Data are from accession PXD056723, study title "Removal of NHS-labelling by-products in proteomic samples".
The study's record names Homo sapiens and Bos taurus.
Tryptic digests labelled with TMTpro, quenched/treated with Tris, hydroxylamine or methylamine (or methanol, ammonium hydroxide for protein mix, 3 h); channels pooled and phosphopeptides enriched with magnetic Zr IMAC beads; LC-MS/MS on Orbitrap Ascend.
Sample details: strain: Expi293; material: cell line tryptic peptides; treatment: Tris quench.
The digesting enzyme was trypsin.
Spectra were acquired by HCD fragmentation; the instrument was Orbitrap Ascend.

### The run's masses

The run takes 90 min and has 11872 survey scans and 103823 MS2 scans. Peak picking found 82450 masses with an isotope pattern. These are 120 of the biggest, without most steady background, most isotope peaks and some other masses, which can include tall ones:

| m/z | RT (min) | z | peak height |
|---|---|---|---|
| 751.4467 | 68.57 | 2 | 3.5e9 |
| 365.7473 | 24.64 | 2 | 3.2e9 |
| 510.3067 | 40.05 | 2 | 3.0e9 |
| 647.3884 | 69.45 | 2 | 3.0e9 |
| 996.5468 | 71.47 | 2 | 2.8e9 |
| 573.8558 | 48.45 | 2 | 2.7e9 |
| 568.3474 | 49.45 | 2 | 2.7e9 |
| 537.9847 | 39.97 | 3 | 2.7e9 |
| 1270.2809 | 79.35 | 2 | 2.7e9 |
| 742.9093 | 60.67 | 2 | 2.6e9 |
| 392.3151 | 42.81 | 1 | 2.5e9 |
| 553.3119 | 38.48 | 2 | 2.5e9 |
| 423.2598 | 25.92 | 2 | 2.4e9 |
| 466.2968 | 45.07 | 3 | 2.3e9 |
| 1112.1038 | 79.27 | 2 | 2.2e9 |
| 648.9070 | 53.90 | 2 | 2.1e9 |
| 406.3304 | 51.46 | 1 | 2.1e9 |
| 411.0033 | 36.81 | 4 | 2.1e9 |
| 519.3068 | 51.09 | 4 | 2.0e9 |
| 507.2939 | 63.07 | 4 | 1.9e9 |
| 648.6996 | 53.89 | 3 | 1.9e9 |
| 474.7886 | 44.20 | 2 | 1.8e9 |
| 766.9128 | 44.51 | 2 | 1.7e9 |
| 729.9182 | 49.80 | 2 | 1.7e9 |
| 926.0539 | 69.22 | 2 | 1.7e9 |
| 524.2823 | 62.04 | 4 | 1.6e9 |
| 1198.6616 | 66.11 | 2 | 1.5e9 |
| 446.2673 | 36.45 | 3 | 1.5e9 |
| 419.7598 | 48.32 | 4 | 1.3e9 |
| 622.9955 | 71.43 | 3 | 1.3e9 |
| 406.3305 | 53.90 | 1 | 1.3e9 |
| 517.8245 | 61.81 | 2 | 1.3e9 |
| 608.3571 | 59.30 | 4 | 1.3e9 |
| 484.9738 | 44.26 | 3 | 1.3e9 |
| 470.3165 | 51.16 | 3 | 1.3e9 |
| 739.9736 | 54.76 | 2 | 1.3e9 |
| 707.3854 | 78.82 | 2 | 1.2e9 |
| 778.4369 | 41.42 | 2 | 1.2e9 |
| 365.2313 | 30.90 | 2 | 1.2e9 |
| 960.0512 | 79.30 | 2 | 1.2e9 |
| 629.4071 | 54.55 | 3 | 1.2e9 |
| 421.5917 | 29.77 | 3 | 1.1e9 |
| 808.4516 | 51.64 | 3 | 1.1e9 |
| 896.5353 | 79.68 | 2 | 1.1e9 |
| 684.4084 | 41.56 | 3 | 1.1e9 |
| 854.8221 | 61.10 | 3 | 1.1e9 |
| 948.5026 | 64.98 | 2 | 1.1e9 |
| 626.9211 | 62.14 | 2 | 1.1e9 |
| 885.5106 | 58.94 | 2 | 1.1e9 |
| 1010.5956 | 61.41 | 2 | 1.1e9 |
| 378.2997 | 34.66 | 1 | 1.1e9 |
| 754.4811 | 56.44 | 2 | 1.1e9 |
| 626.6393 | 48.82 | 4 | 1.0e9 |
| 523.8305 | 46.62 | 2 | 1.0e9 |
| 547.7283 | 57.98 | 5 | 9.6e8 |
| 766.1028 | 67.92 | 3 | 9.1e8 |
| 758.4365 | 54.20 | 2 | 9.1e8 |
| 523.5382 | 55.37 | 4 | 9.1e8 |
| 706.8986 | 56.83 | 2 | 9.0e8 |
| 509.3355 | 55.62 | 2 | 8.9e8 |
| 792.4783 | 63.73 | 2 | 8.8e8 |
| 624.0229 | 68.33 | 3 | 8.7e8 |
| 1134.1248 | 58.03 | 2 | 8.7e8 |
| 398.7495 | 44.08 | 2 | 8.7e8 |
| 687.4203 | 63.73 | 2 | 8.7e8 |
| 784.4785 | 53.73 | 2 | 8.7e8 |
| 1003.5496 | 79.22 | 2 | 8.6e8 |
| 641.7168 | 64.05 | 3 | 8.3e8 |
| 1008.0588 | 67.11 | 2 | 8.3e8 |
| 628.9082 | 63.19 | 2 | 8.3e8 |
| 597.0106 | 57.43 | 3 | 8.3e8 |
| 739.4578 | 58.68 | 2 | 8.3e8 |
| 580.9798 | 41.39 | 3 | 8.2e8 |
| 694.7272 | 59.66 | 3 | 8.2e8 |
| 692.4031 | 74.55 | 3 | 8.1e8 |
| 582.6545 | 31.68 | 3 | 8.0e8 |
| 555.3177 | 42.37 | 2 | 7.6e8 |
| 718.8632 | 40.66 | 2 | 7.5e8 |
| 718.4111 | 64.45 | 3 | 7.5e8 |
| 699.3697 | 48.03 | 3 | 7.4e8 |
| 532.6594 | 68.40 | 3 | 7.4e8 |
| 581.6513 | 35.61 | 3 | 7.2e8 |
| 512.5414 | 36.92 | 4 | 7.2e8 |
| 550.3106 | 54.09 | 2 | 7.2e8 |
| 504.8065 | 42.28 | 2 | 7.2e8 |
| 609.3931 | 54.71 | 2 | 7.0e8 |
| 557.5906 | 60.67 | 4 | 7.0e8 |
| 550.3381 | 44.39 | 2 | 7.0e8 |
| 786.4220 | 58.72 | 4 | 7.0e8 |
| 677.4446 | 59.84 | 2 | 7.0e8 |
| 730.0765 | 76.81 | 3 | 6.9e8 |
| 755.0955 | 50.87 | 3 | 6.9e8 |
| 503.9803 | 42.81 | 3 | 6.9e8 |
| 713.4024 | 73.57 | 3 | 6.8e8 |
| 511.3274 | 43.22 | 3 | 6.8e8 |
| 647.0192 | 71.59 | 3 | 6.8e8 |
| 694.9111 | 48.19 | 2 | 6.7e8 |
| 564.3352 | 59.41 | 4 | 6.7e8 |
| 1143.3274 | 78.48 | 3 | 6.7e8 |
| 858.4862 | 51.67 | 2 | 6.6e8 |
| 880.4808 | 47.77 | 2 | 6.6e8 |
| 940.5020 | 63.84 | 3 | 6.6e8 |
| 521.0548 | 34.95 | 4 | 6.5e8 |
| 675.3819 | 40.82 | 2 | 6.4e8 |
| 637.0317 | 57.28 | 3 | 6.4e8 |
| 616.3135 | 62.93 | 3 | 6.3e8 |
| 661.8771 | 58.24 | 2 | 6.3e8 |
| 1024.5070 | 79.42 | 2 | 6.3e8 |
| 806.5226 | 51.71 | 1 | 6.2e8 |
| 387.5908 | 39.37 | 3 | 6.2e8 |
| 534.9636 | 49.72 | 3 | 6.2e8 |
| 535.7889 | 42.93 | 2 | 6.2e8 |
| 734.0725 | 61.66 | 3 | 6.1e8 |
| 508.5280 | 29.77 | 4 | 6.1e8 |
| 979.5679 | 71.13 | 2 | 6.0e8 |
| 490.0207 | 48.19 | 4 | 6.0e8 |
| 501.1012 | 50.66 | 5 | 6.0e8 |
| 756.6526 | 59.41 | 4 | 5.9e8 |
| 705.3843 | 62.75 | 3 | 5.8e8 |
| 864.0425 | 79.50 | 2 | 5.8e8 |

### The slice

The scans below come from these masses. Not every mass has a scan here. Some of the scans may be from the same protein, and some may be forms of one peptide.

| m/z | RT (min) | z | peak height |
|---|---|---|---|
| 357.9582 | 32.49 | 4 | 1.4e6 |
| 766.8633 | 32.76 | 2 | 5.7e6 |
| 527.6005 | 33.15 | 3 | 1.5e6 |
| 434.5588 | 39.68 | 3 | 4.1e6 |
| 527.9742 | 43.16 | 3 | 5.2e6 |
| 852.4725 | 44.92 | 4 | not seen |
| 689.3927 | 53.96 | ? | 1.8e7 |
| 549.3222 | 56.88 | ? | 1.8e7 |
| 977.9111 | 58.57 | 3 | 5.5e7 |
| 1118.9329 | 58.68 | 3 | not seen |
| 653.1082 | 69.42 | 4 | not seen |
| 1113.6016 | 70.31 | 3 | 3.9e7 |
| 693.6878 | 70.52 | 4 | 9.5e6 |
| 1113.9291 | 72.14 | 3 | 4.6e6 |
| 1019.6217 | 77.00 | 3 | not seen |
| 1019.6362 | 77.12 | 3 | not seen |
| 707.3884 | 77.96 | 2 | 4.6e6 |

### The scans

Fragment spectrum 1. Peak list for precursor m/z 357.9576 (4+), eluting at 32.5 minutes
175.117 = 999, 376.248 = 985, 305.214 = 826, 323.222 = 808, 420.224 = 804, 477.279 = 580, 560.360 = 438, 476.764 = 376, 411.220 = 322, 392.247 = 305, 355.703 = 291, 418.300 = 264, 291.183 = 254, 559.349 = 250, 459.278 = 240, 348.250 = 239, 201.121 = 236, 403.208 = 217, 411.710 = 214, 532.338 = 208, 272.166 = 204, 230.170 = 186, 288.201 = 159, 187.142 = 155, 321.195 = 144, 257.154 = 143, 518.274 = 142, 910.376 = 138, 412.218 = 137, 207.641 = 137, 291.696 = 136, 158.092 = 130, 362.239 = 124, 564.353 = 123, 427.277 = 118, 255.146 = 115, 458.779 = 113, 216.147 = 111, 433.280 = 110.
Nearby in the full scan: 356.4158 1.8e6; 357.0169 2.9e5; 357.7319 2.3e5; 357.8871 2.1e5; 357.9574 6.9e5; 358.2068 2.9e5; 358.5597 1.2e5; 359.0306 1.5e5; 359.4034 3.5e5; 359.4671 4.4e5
Plausible peptides:
#1 [TMTpro]-ATLEEHLRR 0.99
From: Centrosomal protein of 170 kDa (CEP170, Q5SW79)
Labelled peaks:
175.117 → y1
291.183 → y4^2
355.703 → y5^2
420.224 → y6^2
476.764 → y7^2
376.248 → b1
158.092 → y1-NH3
427.277 → y3-NH3
411.220 → y6-H2O^2
411.710 → y6-NH3^2
348.250 → a1
305.214 → cleaved tag

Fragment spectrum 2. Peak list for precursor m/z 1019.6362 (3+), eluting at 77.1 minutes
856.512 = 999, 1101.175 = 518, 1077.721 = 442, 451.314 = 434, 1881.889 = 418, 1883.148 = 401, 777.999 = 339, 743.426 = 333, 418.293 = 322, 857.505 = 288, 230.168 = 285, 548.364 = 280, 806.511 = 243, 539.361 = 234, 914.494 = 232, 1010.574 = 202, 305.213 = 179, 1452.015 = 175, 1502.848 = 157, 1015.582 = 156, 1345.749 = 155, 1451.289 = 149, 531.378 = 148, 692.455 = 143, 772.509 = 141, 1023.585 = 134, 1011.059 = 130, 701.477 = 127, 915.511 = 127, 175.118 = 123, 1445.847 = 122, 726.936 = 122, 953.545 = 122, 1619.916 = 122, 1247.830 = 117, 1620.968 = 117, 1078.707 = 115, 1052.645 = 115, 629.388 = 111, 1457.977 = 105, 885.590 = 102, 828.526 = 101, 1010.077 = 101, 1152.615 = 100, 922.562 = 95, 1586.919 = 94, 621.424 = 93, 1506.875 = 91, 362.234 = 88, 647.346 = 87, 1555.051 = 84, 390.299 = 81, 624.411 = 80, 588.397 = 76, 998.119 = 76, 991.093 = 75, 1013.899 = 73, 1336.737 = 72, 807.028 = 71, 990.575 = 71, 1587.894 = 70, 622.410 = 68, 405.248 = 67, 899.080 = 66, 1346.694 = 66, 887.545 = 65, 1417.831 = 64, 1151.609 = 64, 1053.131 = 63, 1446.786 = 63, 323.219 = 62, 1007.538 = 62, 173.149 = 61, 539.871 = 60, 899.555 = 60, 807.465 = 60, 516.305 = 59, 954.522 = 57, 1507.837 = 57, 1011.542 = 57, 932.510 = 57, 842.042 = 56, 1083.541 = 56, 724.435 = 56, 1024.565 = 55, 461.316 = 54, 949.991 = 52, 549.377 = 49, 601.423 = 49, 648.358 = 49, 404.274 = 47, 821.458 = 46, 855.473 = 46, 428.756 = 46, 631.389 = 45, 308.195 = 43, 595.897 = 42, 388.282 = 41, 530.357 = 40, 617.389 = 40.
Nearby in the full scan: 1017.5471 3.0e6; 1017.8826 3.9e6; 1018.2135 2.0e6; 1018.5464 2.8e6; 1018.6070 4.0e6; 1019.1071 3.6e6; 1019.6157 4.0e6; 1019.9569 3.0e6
Plausible peptides:
#1 [TMTpro]-GPGLNLPPPIGGAGPPLGLPK[TMTpro]PK[TMTpro] 0.90
From: Proline-rich protein PRCC (PRCC, Q92733)
Labelled peaks:
451.314 → y1
548.364 → y2
1077.721 → y4
539.361 → y4^2
595.897 → y5^2
1247.830 → y6
624.411 → y6^2
1457.977 → y8
1555.051 → y9
777.999 → y9^2
806.511 → y10^2
842.042 → y11^2
899.080 → y13^2
1052.645 → y16^2
1101.175 → y17^2
362.234 → b1
516.305 → b3
629.388 → b4
743.426 → b5
856.512 → b6
953.545 → b7
1445.847 → b13
1502.848 → b14
530.357 → y2-H2O
1417.831 → a13
308.195 → int. LPP
405.248 → int. LPPP
305.213 → cleaved tag
Apparently also in the isolation window: [TMTpro]-ILGLAIESQDAGIK[TMTpro] [z=2] - b2 531.378, b3 588.397, y4 692.455, b4 701.477, y8 1151.609

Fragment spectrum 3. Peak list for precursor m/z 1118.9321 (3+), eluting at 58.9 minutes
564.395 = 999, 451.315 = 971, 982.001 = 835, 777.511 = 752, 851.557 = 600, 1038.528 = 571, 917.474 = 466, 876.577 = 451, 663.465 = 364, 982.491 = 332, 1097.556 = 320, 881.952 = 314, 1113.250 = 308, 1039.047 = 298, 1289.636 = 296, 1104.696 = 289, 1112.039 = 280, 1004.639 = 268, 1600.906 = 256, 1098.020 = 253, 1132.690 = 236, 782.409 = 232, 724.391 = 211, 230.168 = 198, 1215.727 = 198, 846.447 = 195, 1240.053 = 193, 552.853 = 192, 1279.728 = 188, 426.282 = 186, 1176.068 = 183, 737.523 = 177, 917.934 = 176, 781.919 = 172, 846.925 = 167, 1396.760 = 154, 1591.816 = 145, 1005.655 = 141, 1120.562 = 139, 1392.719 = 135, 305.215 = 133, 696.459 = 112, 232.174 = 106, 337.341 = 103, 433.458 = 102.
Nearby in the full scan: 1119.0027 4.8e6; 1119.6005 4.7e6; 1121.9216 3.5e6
Plausible peptides:
#1 [TMTpro]-K[TMTpro]NPGVGNGDDEAAELM[Oxidation]QQVNVLK[TMTpro] 0.99
From: Microtubule-associated protein RP/EB family member 1 (MAPRE1, Q15691)
Labelled peaks:
451.315 → y1
564.395 → y2
663.465 → y3
777.511 → y4
876.577 → y5
1004.639 → y6
1132.690 → y7
1279.728 → y8
1097.556 → y17^2
737.523 → b1
851.557 → b2
426.282 → b2^2
1104.696 → b5
552.853 → b5^2
781.919 → b10^2
846.447 → b11^2
881.952 → b12^2
917.474 → b13^2
982.001 → b14^2
1038.528 → b15^2
1112.039 → b16^2
1176.068 → b17^2
1289.636 → b19^2
1215.727 → y8-CH4SO
1113.250 → precursor-NH3^3

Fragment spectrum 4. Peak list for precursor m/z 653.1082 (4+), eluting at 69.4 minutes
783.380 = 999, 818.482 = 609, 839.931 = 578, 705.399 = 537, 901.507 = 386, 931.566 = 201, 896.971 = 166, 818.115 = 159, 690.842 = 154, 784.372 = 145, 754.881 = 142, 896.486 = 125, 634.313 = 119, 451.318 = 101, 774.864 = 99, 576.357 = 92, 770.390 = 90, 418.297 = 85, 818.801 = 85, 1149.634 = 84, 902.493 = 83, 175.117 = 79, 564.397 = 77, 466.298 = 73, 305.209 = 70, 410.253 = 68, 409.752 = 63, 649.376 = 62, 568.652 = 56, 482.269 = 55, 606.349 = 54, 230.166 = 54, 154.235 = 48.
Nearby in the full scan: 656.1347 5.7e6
Plausible peptides:
#1 [TMTpro]-LSAELLLGQLNAEHAEADVRR 0.99
From: TGF-beta-activated kinase 1 and MAP3K7-binding protein 1 (TAB1, Q15750)
Labelled peaks:
175.117 → y1
634.313 → y11^2
690.842 → y12^2
754.881 → y13^2
783.380 → y14^2
839.931 → y15^2
896.486 → y16^2
418.297 → b1
576.357 → b3
705.399 → b4
818.482 → b5
931.566 → b6
774.864 → y14-NH3^2
305.209 → cleaved tag

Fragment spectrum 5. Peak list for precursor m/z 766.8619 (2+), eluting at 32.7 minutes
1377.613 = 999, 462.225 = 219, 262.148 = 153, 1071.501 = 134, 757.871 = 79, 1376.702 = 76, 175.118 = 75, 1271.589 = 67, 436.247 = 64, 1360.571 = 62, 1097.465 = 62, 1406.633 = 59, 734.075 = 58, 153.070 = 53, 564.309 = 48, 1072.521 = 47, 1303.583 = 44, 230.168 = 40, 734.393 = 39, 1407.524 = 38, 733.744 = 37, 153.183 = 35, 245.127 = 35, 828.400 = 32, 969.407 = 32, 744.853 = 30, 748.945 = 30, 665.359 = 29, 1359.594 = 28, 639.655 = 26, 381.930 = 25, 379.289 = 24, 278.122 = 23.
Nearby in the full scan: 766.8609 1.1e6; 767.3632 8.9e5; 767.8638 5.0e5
Plausible peptides:
#1 [TMTpro]-MQTYQDAESR 0.99
From: 5'-nucleotidase domain-containing protein 2 (NT5DC2, Q9H857)
Labelled peaks:
175.118 → y1
262.148 → y2
462.225 → y4
969.407 → y8
1097.465 → y9
436.247 → b1
564.309 → b2
665.359 → b3
1071.501 → b6
1271.589 → b8
245.127 → y2-NH3
757.871 → precursor-H2O^2

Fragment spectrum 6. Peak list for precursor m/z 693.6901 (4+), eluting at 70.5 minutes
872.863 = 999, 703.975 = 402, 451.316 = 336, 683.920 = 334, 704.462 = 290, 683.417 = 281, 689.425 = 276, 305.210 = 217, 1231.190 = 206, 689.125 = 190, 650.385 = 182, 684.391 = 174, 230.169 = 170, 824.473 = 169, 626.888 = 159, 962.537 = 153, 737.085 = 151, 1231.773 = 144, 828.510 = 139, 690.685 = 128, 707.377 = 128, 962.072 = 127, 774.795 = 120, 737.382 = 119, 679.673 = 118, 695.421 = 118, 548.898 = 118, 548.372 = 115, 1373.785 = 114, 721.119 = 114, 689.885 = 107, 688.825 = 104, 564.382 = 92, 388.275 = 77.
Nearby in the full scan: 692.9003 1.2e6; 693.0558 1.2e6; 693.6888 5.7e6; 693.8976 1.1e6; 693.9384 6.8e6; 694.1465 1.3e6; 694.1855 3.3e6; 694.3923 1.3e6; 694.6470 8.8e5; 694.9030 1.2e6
Plausible peptides:
#1 [TMTpro]-MGVDK[TMTpro]IIPVDK[TMTpro]LVK[TMTpro] 0.40
From: Microtubule-associated protein RP/EB family member 1 (MAPRE1, Q15691), if the peptide is right
Labelled peaks:
451.316 → y1
703.975 → y7^2
689.125 → y10^3
707.377 → b4
626.888 → b6^2
683.417 → b7^2
689.425 → precursor-NH3^4
683.920 → b7^2 isotope

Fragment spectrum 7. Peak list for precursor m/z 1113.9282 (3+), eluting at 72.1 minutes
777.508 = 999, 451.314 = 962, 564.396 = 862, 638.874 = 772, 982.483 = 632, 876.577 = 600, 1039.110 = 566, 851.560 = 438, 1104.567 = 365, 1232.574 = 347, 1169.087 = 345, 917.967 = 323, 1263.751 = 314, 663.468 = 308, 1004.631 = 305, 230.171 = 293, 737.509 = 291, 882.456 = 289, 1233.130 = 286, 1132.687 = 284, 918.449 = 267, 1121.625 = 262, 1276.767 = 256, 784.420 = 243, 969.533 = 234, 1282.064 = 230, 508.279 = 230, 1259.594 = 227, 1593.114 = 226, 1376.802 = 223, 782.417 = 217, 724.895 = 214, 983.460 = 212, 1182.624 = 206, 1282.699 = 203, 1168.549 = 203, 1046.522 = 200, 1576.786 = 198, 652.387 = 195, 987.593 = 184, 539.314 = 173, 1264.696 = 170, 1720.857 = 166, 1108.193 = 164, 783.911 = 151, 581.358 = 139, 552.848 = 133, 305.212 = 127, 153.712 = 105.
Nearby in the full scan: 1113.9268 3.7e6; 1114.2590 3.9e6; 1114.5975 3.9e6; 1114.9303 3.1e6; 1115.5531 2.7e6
Relative to scan 3, this peptide measures about 15.01 Da lighter. Recurring here: that scan's b5^2, y1, y2, y3, y4, y5, y6 and y7.
Plausible peptides:
#1 [TMTpro]-K[TMTpro]NPGVGN[Deamidated]GDDEAAELMQQVNVLK[TMTpro] 0.99
From: Microtubule-associated protein RP/EB family member 1 (MAPRE1, Q15691)
Labelled peaks:
451.314 → y1
564.396 → y2
663.468 → y3
777.508 → y4
876.577 → y5
1004.631 → y6
1132.687 → y7
1263.751 → y8
1376.802 → y9
737.509 → b1
851.560 → b2
552.848 → b5^2
581.358 → b6^2
638.874 → b7^2
724.895 → b9^2
782.417 → b10^2
882.456 → b12^2
917.967 → b13^2
982.483 → b14^2
1104.567 → b16^2
987.593 → y6-NH3
305.212 → cleaved tag

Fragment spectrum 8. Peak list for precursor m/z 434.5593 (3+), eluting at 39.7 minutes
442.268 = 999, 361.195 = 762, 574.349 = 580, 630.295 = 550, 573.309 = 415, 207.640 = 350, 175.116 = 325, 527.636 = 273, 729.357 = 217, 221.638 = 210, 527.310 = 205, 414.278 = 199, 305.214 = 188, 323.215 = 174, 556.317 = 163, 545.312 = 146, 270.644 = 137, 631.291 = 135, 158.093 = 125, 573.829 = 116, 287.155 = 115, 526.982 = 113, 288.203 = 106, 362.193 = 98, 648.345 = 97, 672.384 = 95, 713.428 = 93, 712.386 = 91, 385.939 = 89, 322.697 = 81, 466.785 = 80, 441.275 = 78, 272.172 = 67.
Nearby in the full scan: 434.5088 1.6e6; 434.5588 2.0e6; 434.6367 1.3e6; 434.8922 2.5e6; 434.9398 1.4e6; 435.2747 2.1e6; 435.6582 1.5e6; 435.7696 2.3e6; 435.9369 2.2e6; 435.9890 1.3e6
Plausible peptides:
#1 [TMTpro]-HMVGPDWR 0.98
From: 5'-nucleotidase domain-containing protein 2 (NT5DC2, Q9H857)
Labelled peaks:
175.116 → y1
361.195 → y2
630.295 → y5
729.357 → y6
442.268 → b1
221.638 → b1^2
573.309 → b2
287.155 → b2^2
672.384 → b3
158.093 → y1-NH3
414.278 → a1
545.312 → a2
305.214 → cleaved tag

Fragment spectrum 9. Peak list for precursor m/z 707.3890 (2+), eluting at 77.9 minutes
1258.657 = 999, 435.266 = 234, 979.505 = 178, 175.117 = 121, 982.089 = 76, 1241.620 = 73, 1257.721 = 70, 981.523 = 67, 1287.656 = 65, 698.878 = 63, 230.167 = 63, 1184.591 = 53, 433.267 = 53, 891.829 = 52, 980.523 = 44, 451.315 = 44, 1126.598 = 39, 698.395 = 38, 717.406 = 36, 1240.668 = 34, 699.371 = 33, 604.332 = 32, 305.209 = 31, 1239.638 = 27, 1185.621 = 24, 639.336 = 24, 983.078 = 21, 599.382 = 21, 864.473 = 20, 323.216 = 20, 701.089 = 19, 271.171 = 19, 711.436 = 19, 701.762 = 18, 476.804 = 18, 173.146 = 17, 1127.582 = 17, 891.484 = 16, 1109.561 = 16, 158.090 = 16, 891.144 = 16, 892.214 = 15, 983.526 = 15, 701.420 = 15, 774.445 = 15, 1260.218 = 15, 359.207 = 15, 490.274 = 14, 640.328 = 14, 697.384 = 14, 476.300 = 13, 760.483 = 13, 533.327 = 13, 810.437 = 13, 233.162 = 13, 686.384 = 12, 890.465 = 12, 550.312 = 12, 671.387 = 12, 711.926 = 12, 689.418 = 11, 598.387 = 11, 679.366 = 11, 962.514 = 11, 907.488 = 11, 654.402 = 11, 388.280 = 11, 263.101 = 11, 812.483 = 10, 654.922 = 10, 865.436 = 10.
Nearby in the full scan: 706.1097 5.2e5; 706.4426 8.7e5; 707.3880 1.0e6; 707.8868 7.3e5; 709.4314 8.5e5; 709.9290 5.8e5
Plausible peptides:
#1 [TMTpro]-QGNLFDFLR 0.99
From: 5'-nucleotidase domain-containing protein 2 (NT5DC2, Q9H857)
Labelled peaks:
175.117 → y1
435.266 → y3
810.437 → y6
981.523 → y8
433.267 → b1
604.332 → b3
717.406 → b4
864.473 → b5
979.505 → b6
1239.638 → b8
158.090 → y1-NH3
271.171 → y2-NH3
1109.561 → b7-NH3
689.418 → a4
698.395 → precursor-H2O^2
698.878 → precursor-NH3^2
305.209 → cleaved tag

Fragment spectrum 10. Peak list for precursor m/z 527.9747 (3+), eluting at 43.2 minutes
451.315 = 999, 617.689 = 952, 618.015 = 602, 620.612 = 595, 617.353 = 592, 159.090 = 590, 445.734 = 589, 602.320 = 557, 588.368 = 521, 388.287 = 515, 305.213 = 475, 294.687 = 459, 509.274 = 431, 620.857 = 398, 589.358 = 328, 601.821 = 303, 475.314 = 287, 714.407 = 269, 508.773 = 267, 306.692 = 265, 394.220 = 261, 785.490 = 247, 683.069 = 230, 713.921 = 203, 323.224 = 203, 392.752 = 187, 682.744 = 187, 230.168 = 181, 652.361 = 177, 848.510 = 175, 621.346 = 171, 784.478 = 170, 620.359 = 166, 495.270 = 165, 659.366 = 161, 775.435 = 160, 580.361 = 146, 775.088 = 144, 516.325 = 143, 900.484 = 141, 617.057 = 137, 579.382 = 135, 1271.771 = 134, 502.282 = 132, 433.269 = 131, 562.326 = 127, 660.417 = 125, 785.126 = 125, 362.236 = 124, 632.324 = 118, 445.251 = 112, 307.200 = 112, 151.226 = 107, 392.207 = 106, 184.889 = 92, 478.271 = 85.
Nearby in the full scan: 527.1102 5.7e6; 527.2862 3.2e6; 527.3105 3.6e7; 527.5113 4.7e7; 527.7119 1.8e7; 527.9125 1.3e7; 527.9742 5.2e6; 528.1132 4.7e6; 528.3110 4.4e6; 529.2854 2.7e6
Plausible peptides:
#1 [TMTpro]-GLHYDIQK[TMTpro] 0.99
From: 5'-nucleotidase domain-containing protein 2 (NT5DC2, Q9H857)
Labelled peaks:
451.315 → y1
579.382 → y2
362.236 → b1
475.314 → b2
306.692 → b3^2
775.435 → b4
445.734 → b5^2
502.282 → b6^2
305.213 → cleaved tag

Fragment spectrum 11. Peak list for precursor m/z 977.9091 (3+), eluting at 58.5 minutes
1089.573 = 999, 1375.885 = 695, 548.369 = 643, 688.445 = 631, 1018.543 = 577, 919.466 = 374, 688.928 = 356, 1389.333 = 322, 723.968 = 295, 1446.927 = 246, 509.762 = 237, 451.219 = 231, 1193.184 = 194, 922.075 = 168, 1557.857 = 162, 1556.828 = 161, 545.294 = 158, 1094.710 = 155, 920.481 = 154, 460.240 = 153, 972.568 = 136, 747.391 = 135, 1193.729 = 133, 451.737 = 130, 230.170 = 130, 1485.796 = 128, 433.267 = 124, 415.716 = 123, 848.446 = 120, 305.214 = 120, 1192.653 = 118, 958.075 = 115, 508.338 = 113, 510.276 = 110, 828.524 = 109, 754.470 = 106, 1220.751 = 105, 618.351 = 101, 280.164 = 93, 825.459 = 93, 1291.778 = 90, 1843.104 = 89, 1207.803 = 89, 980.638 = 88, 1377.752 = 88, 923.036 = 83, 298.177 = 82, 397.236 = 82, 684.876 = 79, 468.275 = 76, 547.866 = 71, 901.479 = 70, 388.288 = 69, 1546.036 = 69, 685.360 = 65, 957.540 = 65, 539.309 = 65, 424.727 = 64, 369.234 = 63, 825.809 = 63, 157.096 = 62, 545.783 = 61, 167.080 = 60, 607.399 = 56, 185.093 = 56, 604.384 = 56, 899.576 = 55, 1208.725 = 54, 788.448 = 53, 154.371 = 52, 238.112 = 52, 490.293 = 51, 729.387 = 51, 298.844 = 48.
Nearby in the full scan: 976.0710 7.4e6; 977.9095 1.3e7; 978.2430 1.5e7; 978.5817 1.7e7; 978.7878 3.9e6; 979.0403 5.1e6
Plausible peptides:
#1 [TMTpro]-QGQETAVAPSLVAPALNK[TMTpro]PK[TMTpro] 0.99
From: Microtubule-associated protein RP/EB family member 1 (MAPRE1, Q15691)
Labelled peaks:
548.369 → y2
1094.710 → y4
547.866 → y4^2
1207.803 → y5
1375.885 → y7
688.445 → y7^2
1446.927 → y8
723.968 → y8^2
922.075 → y12^2
433.267 → b1
490.293 → b2
618.351 → b3
747.391 → b4
848.446 → b5
919.466 → b6
1018.543 → b7
1089.573 → b8
1485.796 → b12
1556.828 → b13
729.387 → b4-H2O
901.479 → b6-H2O
157.096 → int. PS-CO
167.080 → int. PS-H2O
185.093 → int. PS
280.164 → int. PSL-H2O
298.177 → int. PSL
468.275 → int. PSLVA
828.524 → int. PALNK[TMTpro]
305.214 → cleaved tag

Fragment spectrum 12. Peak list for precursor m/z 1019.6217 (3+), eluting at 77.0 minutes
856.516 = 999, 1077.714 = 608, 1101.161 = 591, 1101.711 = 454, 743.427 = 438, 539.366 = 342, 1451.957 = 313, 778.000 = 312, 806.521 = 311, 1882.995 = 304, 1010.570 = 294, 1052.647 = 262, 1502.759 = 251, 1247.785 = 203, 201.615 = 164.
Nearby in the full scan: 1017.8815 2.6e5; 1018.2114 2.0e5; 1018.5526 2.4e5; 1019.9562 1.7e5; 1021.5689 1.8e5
Same precursor as scan 2 and at about the same time. Recurring here: that scan's b5, b6, y4, y4^2, y9^2, y10^2, y16^2 and y17^2.
Plausible peptides:
#1 [TMTpro]-GPGLNLPPPIGGAGPPLGLPK[TMTpro]PK[TMTpro] 0.90
From: Proline-rich protein PRCC (PRCC, Q92733)
Labelled peaks:
1077.714 → y4
539.366 → y4^2
778.000 → y9^2
806.521 → y10^2
1052.647 → y16^2
1101.161 → y17^2
743.427 → b5
856.516 → b6

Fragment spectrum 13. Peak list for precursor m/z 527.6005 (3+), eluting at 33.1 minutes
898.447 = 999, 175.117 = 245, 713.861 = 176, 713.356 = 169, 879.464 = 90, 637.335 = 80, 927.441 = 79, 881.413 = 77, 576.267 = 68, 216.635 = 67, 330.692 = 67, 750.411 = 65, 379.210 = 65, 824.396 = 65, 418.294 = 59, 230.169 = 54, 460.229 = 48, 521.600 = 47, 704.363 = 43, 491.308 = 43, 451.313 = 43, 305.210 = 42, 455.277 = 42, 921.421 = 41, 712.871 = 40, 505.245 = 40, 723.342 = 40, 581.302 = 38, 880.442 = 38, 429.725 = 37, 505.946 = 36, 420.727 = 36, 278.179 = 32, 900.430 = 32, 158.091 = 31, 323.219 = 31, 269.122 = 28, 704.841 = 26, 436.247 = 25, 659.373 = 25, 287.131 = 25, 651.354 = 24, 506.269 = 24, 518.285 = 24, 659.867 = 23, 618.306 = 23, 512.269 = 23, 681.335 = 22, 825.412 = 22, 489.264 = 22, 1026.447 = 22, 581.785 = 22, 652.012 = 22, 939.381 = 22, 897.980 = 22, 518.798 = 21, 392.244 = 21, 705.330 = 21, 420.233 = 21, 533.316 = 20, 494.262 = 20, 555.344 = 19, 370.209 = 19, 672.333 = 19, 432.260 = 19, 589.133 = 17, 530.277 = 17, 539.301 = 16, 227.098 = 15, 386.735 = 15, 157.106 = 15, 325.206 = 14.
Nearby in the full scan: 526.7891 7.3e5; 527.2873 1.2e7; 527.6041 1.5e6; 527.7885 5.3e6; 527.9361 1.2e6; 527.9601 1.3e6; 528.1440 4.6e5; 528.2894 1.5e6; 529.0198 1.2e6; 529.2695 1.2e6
Plausible peptides:
#1 [TMTpro]-IHSDTFASGGER 0.85
From: TGF-beta-activated kinase 1 and MAP3K7-binding protein 1 (TAB1, Q15750)
Labelled peaks:
175.117 → y1
505.245 → y5
576.267 → y6
723.342 → y7
824.396 → y8
1026.447 → y10
418.294 → b1
278.179 → b2^2
379.210 → b4^2
157.106 → y1-H2O
158.091 → y1-NH3
287.131 → y2-NH3
705.330 → y7-H2O
921.421 → y9-H2O
370.209 → b4-H2O^2
420.727 → b5-H2O^2
494.262 → b6-H2O^2
521.600 → precursor-H2O^3
305.210 → cleaved tag

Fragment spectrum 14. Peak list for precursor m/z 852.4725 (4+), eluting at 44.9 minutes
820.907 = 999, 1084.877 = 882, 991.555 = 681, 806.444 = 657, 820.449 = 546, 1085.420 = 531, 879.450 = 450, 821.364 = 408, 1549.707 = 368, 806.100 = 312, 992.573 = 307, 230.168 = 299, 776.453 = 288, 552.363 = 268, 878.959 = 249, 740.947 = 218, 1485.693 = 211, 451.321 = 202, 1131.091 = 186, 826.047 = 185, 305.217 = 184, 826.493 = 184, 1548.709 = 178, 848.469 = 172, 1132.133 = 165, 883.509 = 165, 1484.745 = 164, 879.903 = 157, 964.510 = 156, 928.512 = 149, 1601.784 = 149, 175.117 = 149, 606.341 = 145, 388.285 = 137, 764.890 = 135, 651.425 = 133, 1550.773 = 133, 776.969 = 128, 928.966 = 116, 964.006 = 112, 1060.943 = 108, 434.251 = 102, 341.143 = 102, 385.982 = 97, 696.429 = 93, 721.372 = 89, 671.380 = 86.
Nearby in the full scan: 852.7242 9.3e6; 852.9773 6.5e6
Plausible peptides:
#1 [TMTpro]-ESK[TMTpro]EEETSIDVAGK[TMTpro]PNEVTK[TMTpro] 0.99
From: Monocarboxylate transporter 1 (SLC16A1, P53985)
Labelled peaks:
451.321 → y1
552.363 → y2
651.425 → y3
991.555 → y6
740.947 → y8^2
776.453 → y9^2
883.509 → y11^2
434.251 → b1
606.341 → b5^2
721.372 → b7^2
764.890 → b8^2
878.959 → b10^2
964.006 → b12^2
806.100 → b14^3
341.143 → int. PNE
964.510 → b12^2 isotope

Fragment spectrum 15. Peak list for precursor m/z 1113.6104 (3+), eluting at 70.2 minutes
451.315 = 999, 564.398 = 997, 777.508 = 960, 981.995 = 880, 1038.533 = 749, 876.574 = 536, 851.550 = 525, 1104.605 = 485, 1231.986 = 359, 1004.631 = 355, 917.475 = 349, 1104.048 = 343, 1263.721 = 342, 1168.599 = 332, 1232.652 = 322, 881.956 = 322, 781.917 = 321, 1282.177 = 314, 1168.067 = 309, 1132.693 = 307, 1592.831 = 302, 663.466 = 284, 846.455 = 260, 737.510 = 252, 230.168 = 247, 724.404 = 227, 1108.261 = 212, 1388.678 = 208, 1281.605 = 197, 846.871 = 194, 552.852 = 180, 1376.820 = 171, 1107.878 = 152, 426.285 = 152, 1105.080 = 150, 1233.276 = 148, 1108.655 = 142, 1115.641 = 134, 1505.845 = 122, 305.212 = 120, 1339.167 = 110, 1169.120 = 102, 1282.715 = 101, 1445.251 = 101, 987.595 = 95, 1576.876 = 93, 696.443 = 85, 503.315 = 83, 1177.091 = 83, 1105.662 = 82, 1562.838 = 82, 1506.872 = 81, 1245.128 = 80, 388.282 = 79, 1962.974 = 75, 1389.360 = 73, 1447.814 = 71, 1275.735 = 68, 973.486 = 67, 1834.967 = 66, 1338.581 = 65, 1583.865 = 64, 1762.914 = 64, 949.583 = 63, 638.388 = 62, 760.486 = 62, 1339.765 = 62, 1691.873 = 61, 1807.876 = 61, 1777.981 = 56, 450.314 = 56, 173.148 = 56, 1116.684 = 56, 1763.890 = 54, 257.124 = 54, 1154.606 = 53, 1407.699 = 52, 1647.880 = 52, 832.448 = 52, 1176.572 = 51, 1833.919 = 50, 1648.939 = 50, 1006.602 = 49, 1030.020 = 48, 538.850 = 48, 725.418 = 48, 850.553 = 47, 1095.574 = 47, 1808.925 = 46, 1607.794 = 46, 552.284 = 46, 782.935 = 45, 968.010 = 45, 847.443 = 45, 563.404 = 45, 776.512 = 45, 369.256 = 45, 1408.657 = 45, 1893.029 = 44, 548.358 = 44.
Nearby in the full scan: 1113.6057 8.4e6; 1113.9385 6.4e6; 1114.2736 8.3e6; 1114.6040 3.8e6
Compared with scan 7, this peptide measures about 0.95 Da lighter. The peaks in common include scan 7's y1, y2, y3, y4, y5, y6, y7 and y9. Moved by the same mass, divided by the ion's charge: scan 7's b7^2 to 638.388, b9^2 to 724.404, b13^2 to 917.475, b14^2 to 981.995.
Plausible peptides:
#1 [TMTpro]-K[TMTpro]NPGVGNGDDEAAELMQQVNVLK[TMTpro] 0.90
From: Microtubule-associated protein RP/EB family member 1 (MAPRE1, Q15691)
Labelled peaks:
451.315 → y1
564.398 → y2
663.466 → y3
777.508 → y4
876.574 → y5
1004.631 → y6
1132.693 → y7
1263.721 → y8
1376.820 → y9
1505.845 → y10
1576.876 → y11
737.510 → b1
369.256 → b1^2
851.550 → b2
426.285 → b2^2
503.315 → b4^2
552.852 → b5^2
1275.735 → b7
638.388 → b7^2
1447.814 → b9
724.404 → b9^2
1562.838 → b10
781.917 → b10^2
1691.873 → b11
1762.914 → b12
881.956 → b12^2
1833.919 → b13
917.475 → b13^2
1962.974 → b14
981.995 → b14^2
1038.533 → b15^2
1104.048 → b16^2
1168.067 → b17^2
760.486 → y4-NH3
987.595 → b4-H2O
973.486 → b14-NH3^2
1030.020 → b15-NH3^2
257.124 → int. QQ
305.212 → cleaved tag

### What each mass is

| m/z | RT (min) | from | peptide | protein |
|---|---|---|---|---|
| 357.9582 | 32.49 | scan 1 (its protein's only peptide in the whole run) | [TMTpro]-ATLEEHLRR | CEP170 (rests on one peptide) |
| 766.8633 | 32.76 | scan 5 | [TMTpro]-MQTYQDAESR | NT5DC2 |
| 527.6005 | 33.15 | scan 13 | [TMTpro]-IHSDTFASGGER | TAB1 |
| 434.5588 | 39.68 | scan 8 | [TMTpro]-HMVGPDWR | NT5DC2 |
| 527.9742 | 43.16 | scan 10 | [TMTpro]-GLHYDIQK[TMTpro] | NT5DC2 |
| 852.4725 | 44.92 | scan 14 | [TMTpro]-ESK[TMTpro]EEETSIDVAGK[TMTpro]PNEVTK[TMTpro] | SLC16A1 |
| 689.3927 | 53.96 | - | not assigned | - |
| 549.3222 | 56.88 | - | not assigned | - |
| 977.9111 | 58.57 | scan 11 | [TMTpro]-QGQETAVAPSLVAPALNK[TMTpro]PK[TMTpro] | MAPRE1 |
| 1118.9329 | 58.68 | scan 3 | [TMTpro]-K[TMTpro]NPGVGNGDDEAAELM[Oxidation]QQVNVLK[TMTpro] | MAPRE1 |
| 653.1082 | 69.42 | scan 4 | [TMTpro]-LSAELLLGQLNAEHAEADVRR | TAB1 |
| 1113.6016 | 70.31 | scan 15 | [TMTpro]-K[TMTpro]NPGVGNGDDEAAELMQQVNVLK[TMTpro] | MAPRE1 |
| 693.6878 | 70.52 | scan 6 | [TMTpro]-MGVDK[TMTpro]IIPVDK[TMTpro]LVK[TMTpro] (only a guess) | MAPRE1, if the peptide is right |
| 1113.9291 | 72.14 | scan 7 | [TMTpro]-K[TMTpro]NPGVGN[Deamidated]GDDEAAELMQQVNVLK[TMTpro] | MAPRE1 |
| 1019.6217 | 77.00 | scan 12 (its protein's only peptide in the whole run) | [TMTpro]-GPGLNLPPPIGGAGPPLGLPK[TMTpro]PK[TMTpro] | PRCC (rests on one peptide) |
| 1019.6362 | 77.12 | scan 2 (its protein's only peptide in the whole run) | [TMTpro]-GPGLNLPPPIGGAGPPLGLPK[TMTpro]PK[TMTpro] | PRCC (rests on one peptide) |
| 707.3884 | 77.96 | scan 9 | [TMTpro]-QGNLFDFLR | NT5DC2 |

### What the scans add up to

- Scans 3, 7, 11 and 15: 2 peptides of Microtubule-associated protein RP/EB family member 1 (MAPRE1, Q15691). These scans cover residues 131-150 and 182-204 of its 268 residues. Scan 6 may belong here too.
- Scans 4 and 13: 2 peptides of TGF-beta-activated kinase 1 and MAP3K7-binding protein 1 (TAB1, Q15750). These scans cover residues 84-104 and 337-348 of its 504 residues.
- Scans 5, 8, 9 and 10: 4 peptides of 5'-nucleotidase domain-containing protein 2 (NT5DC2, Q9H857). These scans cover residues 120-127, 281-288, 336-344 and 411-420 of its 520 residues.